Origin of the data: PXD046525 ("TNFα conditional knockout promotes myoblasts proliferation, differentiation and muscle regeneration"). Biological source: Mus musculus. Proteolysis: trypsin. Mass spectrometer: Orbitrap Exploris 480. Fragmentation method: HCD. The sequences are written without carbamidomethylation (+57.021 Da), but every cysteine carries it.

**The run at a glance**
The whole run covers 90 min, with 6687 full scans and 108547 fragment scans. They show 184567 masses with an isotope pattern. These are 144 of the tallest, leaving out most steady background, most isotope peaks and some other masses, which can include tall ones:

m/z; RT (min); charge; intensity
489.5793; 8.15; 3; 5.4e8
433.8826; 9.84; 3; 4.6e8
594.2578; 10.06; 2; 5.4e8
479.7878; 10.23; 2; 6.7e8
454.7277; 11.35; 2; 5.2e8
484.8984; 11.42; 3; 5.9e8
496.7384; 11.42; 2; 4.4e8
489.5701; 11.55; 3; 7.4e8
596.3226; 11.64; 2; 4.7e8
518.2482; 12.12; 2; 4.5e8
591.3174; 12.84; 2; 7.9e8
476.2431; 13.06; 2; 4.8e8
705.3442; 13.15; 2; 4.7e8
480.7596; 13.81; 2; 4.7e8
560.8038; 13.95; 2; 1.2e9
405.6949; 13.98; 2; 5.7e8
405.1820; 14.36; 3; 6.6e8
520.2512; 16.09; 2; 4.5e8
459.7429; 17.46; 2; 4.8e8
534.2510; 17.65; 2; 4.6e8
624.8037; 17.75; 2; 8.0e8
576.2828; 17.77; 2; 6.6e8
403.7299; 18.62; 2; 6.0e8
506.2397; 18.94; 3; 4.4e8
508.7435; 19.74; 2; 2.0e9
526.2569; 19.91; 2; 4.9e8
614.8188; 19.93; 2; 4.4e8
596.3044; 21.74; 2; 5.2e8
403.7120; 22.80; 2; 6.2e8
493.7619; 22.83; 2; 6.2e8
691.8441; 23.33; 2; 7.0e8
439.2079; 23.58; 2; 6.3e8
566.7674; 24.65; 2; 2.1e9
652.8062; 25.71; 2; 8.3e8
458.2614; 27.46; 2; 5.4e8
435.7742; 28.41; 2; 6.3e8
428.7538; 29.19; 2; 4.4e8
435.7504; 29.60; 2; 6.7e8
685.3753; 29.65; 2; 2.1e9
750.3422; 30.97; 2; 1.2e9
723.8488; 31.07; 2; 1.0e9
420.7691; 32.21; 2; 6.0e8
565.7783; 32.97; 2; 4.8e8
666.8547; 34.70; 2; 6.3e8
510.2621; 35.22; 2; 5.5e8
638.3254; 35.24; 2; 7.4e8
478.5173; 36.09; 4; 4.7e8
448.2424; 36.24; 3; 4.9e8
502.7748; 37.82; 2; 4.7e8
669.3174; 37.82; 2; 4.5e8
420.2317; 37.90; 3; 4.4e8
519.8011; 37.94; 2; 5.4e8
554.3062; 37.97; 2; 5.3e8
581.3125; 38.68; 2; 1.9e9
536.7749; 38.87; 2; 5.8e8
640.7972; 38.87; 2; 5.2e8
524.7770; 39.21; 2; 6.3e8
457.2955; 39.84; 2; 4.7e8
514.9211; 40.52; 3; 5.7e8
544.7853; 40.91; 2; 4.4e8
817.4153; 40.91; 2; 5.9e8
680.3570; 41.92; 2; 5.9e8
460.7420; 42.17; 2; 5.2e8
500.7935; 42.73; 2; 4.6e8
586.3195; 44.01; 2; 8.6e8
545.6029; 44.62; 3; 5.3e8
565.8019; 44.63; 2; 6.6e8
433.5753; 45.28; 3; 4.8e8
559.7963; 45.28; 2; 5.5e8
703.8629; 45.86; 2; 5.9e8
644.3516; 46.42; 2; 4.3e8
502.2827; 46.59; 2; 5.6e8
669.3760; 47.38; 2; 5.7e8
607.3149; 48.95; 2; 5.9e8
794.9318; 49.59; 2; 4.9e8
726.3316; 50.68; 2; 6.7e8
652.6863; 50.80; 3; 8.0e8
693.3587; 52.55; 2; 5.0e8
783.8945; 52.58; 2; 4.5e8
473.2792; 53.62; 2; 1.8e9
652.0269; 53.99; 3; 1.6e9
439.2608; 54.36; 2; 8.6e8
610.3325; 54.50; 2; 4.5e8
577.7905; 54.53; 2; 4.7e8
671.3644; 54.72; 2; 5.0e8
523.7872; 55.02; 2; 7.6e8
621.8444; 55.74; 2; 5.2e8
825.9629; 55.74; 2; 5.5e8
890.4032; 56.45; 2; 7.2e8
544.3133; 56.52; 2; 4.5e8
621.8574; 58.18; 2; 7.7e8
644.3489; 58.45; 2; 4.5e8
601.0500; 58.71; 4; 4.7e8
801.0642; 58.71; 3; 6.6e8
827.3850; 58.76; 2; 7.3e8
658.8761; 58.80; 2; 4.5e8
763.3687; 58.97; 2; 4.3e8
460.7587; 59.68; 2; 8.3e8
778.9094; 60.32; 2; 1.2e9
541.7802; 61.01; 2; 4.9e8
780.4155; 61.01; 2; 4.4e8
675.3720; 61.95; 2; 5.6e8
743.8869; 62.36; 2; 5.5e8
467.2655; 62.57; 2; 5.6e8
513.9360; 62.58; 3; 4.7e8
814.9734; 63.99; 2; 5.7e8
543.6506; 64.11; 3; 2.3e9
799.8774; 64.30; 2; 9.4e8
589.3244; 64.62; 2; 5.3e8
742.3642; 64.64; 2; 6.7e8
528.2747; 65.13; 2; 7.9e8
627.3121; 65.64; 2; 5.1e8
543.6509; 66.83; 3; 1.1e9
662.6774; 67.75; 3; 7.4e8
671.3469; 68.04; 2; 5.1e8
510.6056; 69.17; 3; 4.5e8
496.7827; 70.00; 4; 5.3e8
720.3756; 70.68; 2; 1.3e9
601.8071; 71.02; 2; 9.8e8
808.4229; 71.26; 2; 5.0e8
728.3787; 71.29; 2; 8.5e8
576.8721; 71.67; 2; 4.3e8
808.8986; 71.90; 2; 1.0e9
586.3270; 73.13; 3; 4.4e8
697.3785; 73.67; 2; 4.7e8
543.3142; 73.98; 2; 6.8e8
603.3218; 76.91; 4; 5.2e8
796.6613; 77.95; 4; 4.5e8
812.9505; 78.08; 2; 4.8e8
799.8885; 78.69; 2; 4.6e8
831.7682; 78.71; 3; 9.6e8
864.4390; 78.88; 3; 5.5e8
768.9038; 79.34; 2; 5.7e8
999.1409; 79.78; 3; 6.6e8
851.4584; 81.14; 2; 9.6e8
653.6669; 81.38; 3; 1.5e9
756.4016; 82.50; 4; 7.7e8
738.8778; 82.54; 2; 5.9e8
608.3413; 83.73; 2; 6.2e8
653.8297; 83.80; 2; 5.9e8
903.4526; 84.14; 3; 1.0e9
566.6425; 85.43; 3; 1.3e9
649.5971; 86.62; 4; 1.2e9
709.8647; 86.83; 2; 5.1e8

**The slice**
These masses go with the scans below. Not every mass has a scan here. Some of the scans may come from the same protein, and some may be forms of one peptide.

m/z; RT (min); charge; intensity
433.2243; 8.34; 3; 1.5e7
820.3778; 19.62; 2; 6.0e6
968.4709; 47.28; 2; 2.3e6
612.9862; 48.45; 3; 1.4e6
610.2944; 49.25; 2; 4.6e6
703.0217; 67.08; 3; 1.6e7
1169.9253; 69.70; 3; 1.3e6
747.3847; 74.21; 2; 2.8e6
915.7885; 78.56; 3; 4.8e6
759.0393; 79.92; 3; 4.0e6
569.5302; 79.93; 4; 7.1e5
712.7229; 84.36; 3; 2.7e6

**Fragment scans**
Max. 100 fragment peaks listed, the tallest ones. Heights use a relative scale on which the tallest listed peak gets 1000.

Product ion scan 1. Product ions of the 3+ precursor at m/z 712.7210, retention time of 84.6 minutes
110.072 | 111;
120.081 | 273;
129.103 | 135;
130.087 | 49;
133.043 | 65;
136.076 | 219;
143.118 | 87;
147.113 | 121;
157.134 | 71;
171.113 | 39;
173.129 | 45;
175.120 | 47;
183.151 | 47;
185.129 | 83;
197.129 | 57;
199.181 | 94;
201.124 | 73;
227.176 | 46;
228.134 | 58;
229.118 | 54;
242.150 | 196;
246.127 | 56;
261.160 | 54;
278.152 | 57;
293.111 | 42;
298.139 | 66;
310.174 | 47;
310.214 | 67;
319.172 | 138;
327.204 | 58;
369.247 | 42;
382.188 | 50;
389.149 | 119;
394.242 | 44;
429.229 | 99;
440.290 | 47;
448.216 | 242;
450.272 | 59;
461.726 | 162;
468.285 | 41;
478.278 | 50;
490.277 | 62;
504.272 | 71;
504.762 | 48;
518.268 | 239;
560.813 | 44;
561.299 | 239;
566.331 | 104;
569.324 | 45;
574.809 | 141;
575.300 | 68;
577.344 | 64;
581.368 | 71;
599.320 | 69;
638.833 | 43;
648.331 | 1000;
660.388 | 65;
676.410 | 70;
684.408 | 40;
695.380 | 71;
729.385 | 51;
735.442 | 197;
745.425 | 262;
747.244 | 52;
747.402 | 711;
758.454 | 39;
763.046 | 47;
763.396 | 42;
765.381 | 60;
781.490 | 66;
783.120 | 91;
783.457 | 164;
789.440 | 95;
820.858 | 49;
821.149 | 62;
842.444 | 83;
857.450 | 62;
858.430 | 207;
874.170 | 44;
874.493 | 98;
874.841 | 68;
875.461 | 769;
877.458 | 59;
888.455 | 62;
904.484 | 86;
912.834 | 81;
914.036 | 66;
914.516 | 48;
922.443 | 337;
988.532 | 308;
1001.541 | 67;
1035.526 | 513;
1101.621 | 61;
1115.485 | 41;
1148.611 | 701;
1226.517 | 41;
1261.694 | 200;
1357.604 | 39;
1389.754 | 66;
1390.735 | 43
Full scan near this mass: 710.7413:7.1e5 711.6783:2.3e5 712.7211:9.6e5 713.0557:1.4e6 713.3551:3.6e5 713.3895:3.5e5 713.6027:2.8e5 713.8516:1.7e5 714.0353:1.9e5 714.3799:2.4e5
Labelled peaks:
110.07  imm H
120.08  imm F
173.13  int(SI-CO)
175.12  y1
199.18  int(LL-CO)
201.12  int(SI)
227.18  int(LL)
228.13  int(QV)
229.12  int(LD)
242.15  int(QL)
319.17  y3
382.19  b3
429.23  y8-H2O 2+
448.22  y4
461.73  b8 2+
518.27  b9 2+
561.30  y5
574.81  b10 2+
648.33  y6
695.38  b12 2+
729.39  y7-H2O
747.40  y7
857.45  y8-H2O
858.43  y8-NH3
875.46  y8
922.44  b8
1035.53  b9
1101.62  y10
1148.61  b10
1261.69  b11
1389.75  b12
Ranked matches:
1. FPHPSQLDLLIQVSIESGR: 0.99

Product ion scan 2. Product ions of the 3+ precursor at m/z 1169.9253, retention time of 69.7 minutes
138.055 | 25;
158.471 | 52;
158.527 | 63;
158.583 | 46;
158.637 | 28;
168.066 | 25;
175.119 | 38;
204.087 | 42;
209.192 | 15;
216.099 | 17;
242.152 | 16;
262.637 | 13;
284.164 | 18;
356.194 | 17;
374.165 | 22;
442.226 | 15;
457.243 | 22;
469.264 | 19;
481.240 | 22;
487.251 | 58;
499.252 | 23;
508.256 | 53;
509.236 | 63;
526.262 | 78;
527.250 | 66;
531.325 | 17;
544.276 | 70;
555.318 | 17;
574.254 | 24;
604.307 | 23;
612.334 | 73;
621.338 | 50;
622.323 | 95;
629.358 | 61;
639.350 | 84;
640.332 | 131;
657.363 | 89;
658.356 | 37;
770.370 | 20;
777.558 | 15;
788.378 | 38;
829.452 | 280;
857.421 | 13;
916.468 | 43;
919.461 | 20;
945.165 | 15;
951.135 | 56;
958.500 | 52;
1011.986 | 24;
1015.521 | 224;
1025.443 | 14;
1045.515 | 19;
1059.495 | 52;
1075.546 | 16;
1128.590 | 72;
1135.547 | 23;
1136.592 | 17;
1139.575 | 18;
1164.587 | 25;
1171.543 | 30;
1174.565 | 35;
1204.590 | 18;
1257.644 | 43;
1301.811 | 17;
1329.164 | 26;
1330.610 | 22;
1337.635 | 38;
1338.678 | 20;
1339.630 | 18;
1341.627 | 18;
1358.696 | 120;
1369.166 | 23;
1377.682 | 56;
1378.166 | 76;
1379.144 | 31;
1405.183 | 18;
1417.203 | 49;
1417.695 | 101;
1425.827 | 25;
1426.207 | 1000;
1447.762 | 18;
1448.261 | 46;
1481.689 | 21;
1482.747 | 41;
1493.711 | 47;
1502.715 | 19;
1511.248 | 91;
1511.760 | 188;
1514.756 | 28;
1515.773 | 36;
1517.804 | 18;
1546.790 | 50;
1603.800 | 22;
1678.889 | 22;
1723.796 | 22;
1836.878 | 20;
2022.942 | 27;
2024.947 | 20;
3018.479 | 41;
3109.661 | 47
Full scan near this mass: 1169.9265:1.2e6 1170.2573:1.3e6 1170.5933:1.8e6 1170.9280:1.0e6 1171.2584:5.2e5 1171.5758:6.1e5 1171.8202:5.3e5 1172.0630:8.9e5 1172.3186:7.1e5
Labelled peaks:
175.12  y1
216.10  int(TN)
242.15  int(AGL)
284.16  b3-H2O
356.19  int(NAGL)
374.17  int(STNA)
487.25  b5
499.25  y10-H2O 2+
508.26  y10 2+
526.26  b6-H2O
527.25  b6-NH3
531.33  y5
544.28  b6
574.25  int(PPSYE)
639.35  b7-H2O
640.33  b7-NH3
657.36  b7
829.45  y8
958.50  y9
1015.52  y10
1075.55  b20 2+
1128.59  y11
1139.58  y21 2+
1257.64  y12
1329.16  y24 2+
1358.70  y13
1369.17  y25-NH3 2+
1377.68  y25 2+
1417.20  y26-H2O 2+
1417.70  y26-NH3 2+
1426.21  y26 2+
1482.75  y27 2+
1511.25  y28 2+
1511.76  y28 2+ iso1
1514.76  y15
1515.77  y15 iso1
1546.79  y29 2+
1603.80  y30 2+
Ranked matches:
1. LSTNAGLPPSYETIKEEYGVTELGEPSNSAVVR: 0.99

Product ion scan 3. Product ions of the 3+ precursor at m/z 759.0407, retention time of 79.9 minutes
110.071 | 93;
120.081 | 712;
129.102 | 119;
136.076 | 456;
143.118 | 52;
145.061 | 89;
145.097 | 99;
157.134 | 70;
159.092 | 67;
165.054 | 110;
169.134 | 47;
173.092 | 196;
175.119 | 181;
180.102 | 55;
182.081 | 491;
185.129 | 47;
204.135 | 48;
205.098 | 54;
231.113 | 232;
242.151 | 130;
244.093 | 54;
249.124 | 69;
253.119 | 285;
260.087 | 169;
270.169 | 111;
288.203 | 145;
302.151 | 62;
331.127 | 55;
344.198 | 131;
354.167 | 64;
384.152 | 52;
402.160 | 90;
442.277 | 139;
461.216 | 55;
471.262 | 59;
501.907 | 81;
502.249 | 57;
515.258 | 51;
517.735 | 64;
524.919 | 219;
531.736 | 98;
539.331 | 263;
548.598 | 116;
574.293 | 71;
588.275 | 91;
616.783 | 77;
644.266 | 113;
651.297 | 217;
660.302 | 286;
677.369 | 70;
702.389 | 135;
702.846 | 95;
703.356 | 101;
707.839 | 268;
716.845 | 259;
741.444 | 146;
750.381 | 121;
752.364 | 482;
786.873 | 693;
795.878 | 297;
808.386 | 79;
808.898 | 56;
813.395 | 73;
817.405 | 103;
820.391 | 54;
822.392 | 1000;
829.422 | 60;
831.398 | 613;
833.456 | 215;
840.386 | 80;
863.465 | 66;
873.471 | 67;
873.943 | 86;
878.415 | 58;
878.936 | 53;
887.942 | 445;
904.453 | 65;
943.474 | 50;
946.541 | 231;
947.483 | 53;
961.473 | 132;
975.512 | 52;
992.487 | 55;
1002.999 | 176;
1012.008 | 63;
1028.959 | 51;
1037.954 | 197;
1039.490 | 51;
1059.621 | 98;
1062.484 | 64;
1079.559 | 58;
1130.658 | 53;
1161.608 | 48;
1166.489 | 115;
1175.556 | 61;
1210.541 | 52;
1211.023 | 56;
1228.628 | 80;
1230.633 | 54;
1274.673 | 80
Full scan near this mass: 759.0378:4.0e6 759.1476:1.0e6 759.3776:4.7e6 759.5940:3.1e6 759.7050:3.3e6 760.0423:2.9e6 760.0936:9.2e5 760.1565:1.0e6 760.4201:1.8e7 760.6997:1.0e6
Labelled peaks:
110.07  imm H
120.08  imm F
136.08  imm Y
145.06  int(GS)
145.10  int(TA-CO)
157.13  int(LA-CO)
173.09  int(TA)
182.08  y1
185.13  int(LA)
205.10  a2
231.11  int(FT-H2O)
249.12  int(FT)
253.12  y2
354.17  y3
531.74  b9 2+
588.28  b10 2+
616.78  b11 2+
651.30  b12-H2O 2+
660.30  b12 2+
707.84  b13-H2O 2+
716.85  b13 2+
752.36  b14 2+
786.87  b15-H2O 2+
795.88  b15 2+
822.39  b16-H2O 2+
831.40  b16 2+
878.94  b17-H2O 2+
887.94  b17 2+
961.47  b18 2+
1003.00  b19-H2O 2+
Ranked matches:
1. MTHHHPTGYLGSLASALFTAY: 0.99

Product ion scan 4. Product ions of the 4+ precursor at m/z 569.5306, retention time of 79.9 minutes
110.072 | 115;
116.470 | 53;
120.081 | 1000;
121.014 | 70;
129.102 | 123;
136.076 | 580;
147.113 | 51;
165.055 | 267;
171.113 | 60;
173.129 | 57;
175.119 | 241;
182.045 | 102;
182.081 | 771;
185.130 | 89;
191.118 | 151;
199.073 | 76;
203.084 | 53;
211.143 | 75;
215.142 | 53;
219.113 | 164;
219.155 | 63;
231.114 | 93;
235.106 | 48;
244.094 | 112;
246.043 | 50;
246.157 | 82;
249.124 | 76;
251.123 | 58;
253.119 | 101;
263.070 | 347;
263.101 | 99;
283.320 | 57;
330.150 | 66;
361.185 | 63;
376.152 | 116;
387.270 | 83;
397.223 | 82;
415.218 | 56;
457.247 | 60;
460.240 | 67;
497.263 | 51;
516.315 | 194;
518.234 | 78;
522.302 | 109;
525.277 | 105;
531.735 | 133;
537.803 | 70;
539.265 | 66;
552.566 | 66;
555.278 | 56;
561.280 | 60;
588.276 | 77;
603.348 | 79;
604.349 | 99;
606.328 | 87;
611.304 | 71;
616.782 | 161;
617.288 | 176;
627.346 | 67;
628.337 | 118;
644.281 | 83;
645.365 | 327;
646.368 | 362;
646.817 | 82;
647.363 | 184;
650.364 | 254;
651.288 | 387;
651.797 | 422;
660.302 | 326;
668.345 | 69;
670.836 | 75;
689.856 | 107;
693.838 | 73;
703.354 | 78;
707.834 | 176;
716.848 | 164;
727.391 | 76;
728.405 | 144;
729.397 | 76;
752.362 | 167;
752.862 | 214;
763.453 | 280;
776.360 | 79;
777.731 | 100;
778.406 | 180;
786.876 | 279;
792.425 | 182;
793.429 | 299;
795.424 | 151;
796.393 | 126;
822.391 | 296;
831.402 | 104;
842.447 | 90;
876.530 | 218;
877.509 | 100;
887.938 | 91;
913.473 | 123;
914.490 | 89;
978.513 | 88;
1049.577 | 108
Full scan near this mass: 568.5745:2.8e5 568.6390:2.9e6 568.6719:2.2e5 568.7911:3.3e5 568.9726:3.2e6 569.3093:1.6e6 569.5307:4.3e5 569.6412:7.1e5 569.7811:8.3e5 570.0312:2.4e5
Same neutral mass as scan 3, in a different charge state and at about the same time. Recurring here: scan 3's b11 2+, b12 2+, b13 2+, b14 2+, b16 2+, b17 2+, y1 and y2.
Labelled peaks:
110.07  imm H
120.08  imm F
136.08  imm Y
182.08  y1
235.11  y2-H2O
253.12  y2
531.74  b9 2+
588.28  b10 2+
616.78  b11 2+
617.29  b11 2+ iso1
644.28  b5
651.29  b12-H2O 2+
660.30  b12 2+
707.83  b13-H2O 2+
716.85  b13 2+
752.36  b14 2+
752.86  b14 2+ iso1
786.88  b15-H2O 2+
822.39  b16-H2O 2+
831.40  b16 2+
887.94  b17 2+
Ranked matches:
1. MTHHHPTGYLGSLASALFTAY: 0.99

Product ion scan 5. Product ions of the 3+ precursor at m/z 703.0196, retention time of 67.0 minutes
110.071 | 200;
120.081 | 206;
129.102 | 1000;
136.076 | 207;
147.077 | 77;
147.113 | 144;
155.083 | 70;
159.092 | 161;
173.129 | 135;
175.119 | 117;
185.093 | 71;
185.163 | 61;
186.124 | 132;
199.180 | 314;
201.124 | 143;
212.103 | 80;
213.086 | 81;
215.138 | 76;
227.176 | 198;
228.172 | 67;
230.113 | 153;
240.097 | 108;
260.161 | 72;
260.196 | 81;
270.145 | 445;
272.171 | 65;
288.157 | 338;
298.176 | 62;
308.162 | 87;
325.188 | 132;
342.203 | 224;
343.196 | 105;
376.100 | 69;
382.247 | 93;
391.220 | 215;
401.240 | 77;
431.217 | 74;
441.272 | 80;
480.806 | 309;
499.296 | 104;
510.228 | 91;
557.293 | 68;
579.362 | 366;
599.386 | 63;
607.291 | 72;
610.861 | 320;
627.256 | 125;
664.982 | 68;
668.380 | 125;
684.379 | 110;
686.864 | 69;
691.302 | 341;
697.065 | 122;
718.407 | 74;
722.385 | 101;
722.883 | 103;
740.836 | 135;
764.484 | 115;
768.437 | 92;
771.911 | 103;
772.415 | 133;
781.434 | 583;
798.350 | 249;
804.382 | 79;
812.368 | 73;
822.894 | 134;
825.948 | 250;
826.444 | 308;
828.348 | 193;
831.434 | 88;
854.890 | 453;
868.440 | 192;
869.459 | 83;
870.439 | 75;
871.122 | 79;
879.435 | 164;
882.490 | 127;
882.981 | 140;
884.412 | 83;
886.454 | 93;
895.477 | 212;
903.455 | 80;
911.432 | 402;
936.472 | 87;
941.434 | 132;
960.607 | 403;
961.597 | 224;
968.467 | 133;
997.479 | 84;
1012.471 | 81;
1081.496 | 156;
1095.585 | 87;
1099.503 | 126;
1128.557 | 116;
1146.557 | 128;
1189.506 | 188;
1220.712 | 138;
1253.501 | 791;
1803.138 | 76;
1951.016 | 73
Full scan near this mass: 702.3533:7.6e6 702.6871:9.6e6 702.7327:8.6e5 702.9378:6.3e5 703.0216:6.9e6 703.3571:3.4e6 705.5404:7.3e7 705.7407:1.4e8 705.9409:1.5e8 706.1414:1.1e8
Labelled peaks:
110.07  imm H
159.09  imm W
175.12  y1
186.12  y3 2+
391.22  y8 2+
499.30  y5
684.38  y7
781.43  y8
828.35  b7
895.48  y9
941.43  b8
1012.47  b9
1081.50  b10-H2O
1095.59  y11
1099.50  b10
Ranked matches:
1. HGLCSSWLASLNPGQAGPVR: 0.99
Another precursor seems to contribute: QTIIDTVDPYPVGKPPLPR, 3+, precursor 702.72. Ions: b2 230.11, y2 272.17, b3 343.20, y5 579.36, y7 764.48, b8 886.45, y9 960.61, y11 1220.71

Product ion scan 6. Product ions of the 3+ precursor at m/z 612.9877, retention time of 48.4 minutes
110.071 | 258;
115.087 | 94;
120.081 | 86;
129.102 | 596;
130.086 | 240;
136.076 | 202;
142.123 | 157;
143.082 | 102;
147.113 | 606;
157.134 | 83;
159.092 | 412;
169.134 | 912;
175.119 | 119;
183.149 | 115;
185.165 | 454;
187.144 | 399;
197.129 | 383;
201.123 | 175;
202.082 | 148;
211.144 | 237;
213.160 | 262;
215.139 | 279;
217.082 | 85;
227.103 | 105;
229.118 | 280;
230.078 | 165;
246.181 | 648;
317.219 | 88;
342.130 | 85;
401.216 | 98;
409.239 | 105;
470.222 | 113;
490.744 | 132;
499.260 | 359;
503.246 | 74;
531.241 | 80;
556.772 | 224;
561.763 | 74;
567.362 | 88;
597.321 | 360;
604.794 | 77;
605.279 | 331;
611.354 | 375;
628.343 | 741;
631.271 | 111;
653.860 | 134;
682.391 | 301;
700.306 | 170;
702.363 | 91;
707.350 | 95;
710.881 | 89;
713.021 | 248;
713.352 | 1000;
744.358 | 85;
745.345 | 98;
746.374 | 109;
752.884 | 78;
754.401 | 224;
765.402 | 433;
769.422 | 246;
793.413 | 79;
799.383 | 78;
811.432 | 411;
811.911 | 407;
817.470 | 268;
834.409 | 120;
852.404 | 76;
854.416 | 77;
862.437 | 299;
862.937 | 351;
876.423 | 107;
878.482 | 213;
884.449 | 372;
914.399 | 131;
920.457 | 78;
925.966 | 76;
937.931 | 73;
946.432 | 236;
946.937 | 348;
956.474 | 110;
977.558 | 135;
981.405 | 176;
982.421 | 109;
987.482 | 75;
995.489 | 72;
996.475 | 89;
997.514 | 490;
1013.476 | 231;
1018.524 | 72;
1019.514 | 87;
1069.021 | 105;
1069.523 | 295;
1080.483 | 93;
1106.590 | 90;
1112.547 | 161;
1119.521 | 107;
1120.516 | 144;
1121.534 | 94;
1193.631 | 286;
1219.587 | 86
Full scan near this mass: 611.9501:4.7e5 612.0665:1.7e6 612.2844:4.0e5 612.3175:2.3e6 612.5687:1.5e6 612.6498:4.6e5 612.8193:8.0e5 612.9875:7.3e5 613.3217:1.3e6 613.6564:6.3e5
Labelled peaks:
110.07  imm H
175.12  y1
187.14  a2
197.13  b2-H2O
215.14  b2
503.25  a5
531.24  b5
597.32  y10 2+
628.34  y5
653.86  y11 2+
702.36  y12-NH3 2+
710.88  y12 2+
713.35  b7-H2O
754.40  y13 2+
765.40  y6
811.91  y14 2+
862.44  y15 2+
862.94  y15 2+ iso1
878.48  y7
977.56  y8
1106.59  y9
1193.63  y10
Ranked matches:
1. ITDSNISEVLHPEVQR: 0.99

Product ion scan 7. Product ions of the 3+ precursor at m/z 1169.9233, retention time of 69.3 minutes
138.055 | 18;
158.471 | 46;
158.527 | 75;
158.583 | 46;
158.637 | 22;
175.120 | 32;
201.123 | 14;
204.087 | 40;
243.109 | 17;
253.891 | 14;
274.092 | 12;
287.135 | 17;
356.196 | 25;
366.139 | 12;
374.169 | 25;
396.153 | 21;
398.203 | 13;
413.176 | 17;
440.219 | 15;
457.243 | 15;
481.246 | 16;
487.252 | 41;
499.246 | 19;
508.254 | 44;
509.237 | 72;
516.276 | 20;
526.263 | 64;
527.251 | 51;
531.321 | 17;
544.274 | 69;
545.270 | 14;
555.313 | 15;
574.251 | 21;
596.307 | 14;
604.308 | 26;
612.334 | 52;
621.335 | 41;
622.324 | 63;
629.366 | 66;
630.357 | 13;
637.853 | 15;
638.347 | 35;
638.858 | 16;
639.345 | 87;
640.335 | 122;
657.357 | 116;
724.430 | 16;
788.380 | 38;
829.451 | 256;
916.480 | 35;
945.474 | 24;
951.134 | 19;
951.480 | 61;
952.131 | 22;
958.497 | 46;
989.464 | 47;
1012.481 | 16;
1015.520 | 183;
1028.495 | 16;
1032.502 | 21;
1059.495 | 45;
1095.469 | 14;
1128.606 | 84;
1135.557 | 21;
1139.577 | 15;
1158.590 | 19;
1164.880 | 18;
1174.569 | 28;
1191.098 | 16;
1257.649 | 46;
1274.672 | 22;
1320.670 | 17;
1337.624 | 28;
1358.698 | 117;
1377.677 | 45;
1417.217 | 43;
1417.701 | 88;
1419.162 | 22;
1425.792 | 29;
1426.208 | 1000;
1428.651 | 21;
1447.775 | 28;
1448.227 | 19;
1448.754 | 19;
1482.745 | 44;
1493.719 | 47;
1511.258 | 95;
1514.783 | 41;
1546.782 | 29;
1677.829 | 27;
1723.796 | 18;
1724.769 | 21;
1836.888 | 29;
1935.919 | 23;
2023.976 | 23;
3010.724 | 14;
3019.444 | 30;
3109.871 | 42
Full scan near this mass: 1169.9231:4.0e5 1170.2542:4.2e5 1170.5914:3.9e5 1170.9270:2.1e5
Same precursor as scan 2 and at about the same time. Recurring here: scan 2's y13, y15, y21 2+, y25 2+, y26 2+, y27 2+, y28 2+ and y29 2+.
Labelled peaks:
175.12  y1
201.12  b2
243.11  int(NAG)
287.14  int(TNA)
356.20  int(NAGL)
374.17  int(STNA)
398.20  b4-H2O
487.25  b5
508.25  y10 2+
516.28  a6
526.26  b6-H2O
527.25  b6-NH3
531.32  y5
544.27  b6
574.25  int(PPSYE)
629.37  a7
639.35  b7-H2O
640.34  b7-NH3
657.36  b7
829.45  y8
958.50  y9
1015.52  y10
1032.50  y19 2+
1128.61  y11
1139.58  y21 2+
1257.65  y12
1358.70  y13
1377.68  y25 2+
1417.22  y26-H2O 2+
1417.70  y26-NH3 2+
1426.21  y26 2+
1482.75  y27 2+
1511.26  y28 2+
1514.78  y15
1546.78  y29 2+
1677.83  y16
1935.92  y18
Ranked matches:
1. LSTNAGLPPSYETIKEEYGVTELGEPSNSAVVR: 0.99

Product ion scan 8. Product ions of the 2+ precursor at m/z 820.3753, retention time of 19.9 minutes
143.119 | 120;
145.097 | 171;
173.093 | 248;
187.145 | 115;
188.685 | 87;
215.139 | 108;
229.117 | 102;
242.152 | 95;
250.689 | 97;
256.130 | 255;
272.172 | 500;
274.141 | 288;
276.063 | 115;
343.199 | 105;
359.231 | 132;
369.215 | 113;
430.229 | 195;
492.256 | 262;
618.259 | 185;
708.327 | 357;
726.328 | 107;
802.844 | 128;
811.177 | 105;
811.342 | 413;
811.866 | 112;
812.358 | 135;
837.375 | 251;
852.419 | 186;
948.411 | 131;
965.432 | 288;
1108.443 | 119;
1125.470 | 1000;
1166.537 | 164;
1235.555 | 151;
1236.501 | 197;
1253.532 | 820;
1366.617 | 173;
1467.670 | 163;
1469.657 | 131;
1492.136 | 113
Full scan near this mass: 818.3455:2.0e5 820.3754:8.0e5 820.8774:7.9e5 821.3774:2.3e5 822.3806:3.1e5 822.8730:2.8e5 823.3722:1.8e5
Labelled peaks:
145.10  a2
173.09  b2
187.15  int(TL-CO)
215.14  int(TL)
242.15  int(LQ)
256.13  b3-H2O
272.17  y2
274.14  b3
343.20  int(TLQ)
369.22  b4-H2O
492.26  y4
618.26  y10-H2O 2+
708.33  y6
811.87  prec-NH3 2+
837.38  y7
948.41  y8-NH3
965.43  y8
1108.44  y9-NH3
1125.47  y9
1236.50  y10-NH3
1253.53  y10
1366.62  y11
1467.67  y12
Ranked matches:
1. TATLQCQESEGYPR: 0.99

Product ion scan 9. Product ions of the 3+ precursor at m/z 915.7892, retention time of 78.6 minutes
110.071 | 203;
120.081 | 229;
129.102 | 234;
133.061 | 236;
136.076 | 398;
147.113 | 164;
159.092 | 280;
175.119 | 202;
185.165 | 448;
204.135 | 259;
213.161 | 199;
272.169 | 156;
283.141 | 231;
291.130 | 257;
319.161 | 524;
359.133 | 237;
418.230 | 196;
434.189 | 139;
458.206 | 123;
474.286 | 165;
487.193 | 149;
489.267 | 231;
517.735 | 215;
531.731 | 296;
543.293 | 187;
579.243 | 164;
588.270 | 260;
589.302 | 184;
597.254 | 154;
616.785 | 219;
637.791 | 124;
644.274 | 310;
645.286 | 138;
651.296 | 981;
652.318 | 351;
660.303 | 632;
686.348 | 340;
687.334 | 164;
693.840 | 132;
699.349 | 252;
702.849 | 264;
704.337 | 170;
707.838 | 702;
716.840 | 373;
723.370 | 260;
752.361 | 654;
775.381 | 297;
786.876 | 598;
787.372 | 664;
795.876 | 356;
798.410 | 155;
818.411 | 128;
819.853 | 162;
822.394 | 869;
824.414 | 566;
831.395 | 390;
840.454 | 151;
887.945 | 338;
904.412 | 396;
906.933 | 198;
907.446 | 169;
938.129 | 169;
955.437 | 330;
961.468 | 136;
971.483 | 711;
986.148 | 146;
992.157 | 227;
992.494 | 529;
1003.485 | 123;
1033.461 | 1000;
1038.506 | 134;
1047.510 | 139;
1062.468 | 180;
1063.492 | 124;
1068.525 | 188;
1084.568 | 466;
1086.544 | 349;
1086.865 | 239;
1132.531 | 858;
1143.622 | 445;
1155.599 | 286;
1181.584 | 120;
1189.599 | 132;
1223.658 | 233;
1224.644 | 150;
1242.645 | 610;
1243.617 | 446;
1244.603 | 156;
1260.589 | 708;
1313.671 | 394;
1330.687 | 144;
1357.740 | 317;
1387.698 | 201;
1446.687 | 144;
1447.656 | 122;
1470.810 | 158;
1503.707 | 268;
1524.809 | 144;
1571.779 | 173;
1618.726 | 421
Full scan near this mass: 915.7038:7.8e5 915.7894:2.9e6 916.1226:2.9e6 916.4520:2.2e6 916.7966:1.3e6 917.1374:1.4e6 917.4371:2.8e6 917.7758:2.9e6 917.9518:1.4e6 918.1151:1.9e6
Relative to scan 3, the neutral mass is about 470.25 Da heavier. Shared peaks include that scan's b11 2+, b12 2+, b13 2+, b14 2+, b15 2+, b16 2+, b17 2+ and b18 2+. Moved by the same mass: that scan's y1 to 652.32 (y6 here), y2 to 723.37 (y7 here), y3 to 824.41 (y8 here).
Labelled peaks:
110.07  imm H
120.08  imm F
129.10  y1-H2O
136.08  imm Y
147.11  y1
204.14  y2
319.16  y3
418.23  y4
489.27  y5
531.73  b9 2+
588.27  b10 2+
589.30  int(PTGYLG)
616.79  b11 2+
644.27  b5
651.30  b12-H2O 2+
652.32  y6
660.30  b12 2+
707.84  b13-H2O 2+
716.84  b13 2+
723.37  y7
752.36  b14 2+
786.88  b15-H2O 2+
787.37  b15-H2O 2+ iso1
795.88  b15 2+
822.39  b16-H2O 2+
824.41  y8
831.40  b16 2+
887.95  b17 2+
961.47  b18 2+
971.48  y9
1038.51  b20-H2O 2+
1047.51  b20 2+
1062.47  b9
1084.57  y10
1155.60  y11
1224.64  y12-H2O
1242.65  y12
1313.67  y13
1503.71  b14
Ranked matches:
1. MTHHHPTGYLGSLASALFTAYAVN(deam)GK: 0.99

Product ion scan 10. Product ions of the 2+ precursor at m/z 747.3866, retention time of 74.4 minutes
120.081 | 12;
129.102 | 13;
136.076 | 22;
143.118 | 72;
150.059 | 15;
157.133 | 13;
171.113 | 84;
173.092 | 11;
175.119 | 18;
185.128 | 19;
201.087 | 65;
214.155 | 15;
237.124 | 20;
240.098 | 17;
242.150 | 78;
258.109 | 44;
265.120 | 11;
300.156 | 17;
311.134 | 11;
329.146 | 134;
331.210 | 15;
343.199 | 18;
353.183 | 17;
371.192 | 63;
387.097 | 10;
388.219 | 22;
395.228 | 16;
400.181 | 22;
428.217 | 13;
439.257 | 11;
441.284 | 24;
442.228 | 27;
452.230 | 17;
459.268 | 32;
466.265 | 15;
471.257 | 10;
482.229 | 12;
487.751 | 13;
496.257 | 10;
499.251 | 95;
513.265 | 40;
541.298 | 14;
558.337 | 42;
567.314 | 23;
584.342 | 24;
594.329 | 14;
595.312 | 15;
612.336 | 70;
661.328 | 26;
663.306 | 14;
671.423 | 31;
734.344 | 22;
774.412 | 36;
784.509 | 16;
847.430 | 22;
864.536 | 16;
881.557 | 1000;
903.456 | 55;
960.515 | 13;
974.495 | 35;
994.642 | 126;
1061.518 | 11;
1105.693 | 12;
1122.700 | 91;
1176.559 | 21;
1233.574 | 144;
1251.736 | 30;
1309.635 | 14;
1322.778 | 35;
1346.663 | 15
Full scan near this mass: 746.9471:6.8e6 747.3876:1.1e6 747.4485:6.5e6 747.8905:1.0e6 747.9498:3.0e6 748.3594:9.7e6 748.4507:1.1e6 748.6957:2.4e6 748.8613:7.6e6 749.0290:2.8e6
Labelled peaks:
129.10  y1-H2O
136.08  imm Y
157.13  a2
185.13  b2
663.31  y6
734.34  y7
847.43  y8
960.52  y9
1309.64  y12
Ranked matches:
1. IAYDALLAAGDSWK: 0.85

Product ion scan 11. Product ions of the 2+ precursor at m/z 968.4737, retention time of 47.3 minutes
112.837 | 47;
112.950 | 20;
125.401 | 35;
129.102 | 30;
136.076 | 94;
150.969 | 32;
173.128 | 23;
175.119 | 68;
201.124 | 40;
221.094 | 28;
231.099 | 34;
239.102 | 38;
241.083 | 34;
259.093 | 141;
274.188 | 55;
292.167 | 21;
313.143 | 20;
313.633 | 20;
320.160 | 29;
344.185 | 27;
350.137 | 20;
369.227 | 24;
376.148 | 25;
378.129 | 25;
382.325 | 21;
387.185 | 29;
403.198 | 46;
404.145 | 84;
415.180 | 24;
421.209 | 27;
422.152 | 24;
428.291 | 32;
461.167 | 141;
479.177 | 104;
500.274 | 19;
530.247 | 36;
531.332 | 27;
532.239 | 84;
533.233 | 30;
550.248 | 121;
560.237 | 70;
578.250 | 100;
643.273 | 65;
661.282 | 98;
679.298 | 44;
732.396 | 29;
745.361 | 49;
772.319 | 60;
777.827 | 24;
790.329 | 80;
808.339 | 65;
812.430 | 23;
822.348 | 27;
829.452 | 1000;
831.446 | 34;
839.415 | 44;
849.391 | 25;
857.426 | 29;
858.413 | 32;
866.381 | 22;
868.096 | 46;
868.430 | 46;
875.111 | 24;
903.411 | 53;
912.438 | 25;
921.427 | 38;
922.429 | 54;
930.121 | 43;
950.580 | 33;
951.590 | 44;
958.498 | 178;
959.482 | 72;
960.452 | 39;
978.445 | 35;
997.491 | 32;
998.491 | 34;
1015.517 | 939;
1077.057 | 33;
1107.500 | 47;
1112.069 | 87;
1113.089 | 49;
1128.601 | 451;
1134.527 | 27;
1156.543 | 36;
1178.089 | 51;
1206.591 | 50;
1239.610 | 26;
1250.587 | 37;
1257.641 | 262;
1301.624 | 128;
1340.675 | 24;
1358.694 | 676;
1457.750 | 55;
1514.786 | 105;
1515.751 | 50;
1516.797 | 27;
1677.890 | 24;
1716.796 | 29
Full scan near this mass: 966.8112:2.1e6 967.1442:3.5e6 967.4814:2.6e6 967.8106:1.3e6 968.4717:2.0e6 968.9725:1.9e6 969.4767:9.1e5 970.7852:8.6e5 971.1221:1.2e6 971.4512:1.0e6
Compared with scan 7, the neutral mass is about 1571.82 Da lighter. Recurring here: that scan's y5, y8, y9, y10, y11, y12, y13 and y15.
Labelled peaks:
136.08  imm Y
173.13  int(VT-CO)
175.12  y1
201.12  int(VT)
221.09  int(YG)
231.10  a2
241.08  b2-H2O
259.09  b2
274.19  y2
320.16  int(YGV)
350.14  int(EYG)
387.19  int(GVTE)
404.15  b3-H2O
421.21  int(YGVT)
422.15  b3
461.17  b4-H2O
479.18  b4
531.33  y5
550.25  a5
560.24  b5-H2O
578.25  b5
661.28  b6-H2O
679.30  b6
732.40  y7
790.33  b7-H2O
808.34  b7
812.43  y8-NH3
829.45  y8
839.42  y16 2+
903.41  b8-H2O
921.43  b8
958.50  y9
978.45  b9
997.49  y10-H2O
998.49  y10-NH3
1015.52  y10
1107.50  b10
1128.60  y11
1257.64  y12
1340.68  y13-H2O
1358.69  y13
1457.75  y14
1514.79  y15
Ranked matches:
1. EEYGVTELGEPSNSAVVR: 0.99

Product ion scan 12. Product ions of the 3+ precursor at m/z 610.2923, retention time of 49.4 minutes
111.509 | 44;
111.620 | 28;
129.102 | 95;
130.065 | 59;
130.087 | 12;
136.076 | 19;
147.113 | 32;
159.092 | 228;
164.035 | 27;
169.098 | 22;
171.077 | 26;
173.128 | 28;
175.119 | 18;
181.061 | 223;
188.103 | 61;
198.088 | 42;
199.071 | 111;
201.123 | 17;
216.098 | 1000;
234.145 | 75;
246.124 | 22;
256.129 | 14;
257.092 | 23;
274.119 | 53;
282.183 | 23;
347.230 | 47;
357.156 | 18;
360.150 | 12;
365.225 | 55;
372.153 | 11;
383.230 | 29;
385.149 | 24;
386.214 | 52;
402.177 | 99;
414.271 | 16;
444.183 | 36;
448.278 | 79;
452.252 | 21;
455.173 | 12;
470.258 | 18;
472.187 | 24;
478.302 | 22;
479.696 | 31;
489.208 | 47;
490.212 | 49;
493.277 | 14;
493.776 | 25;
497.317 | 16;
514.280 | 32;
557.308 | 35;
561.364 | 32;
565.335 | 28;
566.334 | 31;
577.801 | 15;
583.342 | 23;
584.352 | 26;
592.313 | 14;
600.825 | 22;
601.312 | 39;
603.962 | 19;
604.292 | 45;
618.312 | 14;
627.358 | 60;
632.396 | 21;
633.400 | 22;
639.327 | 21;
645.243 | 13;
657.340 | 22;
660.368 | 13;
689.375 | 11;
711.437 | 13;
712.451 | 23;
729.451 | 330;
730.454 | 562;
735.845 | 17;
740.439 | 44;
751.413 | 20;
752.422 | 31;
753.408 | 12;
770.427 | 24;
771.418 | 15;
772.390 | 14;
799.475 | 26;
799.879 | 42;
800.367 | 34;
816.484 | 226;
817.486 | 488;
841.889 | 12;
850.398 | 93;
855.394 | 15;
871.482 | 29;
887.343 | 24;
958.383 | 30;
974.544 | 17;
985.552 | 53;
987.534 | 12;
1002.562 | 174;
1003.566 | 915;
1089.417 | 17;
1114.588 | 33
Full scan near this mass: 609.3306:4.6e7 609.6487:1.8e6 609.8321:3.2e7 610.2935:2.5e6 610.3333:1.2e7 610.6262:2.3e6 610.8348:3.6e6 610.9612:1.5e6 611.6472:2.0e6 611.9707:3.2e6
Labelled peaks:
169.10  b2
175.12  y1
386.21  y3
514.28  y4
604.29  prec-H2O 3+
627.36  y5
645.24  b7
740.44  y6
871.48  y7
887.34  b9
958.38  b10
1089.42  b11
Ranked matches:
1. APGGACMQNAMLLQPNR: 0.90
Another precursor seems to contribute: SQWSPALTISK, 2+, precursor 609.33. Ions: y1 147.11, b2 216.10, y2 234.15, y3 347.23, b3 402.18, y4 448.28, b4 489.21, y6 632.40, y7 729.45, y8 816.48, y9 1002.56

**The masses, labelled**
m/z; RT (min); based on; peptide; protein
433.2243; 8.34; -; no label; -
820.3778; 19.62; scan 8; TATLQCQESEGYPR; Jam3
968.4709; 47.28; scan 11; EEYGVTELGEPSNSAVVR; Ifitm2
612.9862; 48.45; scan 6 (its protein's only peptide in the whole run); ITDSNISEVLHPEVQR; Amn1 (rests on one peptide)
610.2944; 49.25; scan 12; APGGACMQNAMLLQPNR; Adprh
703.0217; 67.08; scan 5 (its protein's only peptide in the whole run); HGLCSSWLASLNPGQAGPVR; Ndor1 (rests on one peptide)
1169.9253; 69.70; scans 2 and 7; LSTNAGLPPSYETIKEEYGVTELGEPSNSAVVR; Ifitm2
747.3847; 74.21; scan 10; IAYDALLAAGDSWK; Adprh
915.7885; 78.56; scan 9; MTHHHPTGYLGSLASALFTAYAVN(deam)GK; Adprh
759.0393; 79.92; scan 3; MTHHHPTGYLGSLASALFTAY; Adprh
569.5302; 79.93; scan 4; MTHHHPTGYLGSLASALFTAY; Adprh
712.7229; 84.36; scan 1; FPHPSQLDLLIQVSIESGR; Adprh

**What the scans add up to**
- Scans 1, 3, 4, 9, 10 and 12: 5 peptides of ADP-ribosylhydrolase ARH1 (Adprh, P54923). These scans cover residues 103-119, 147-191 and 282-295 of its 362 residues.
- Scans 2, 7 and 11: 2 peptides of Interferon-induced transmembrane protein 2 (Ifitm2, Q99J93). These scans cover residues 9-41 of its 144 residues.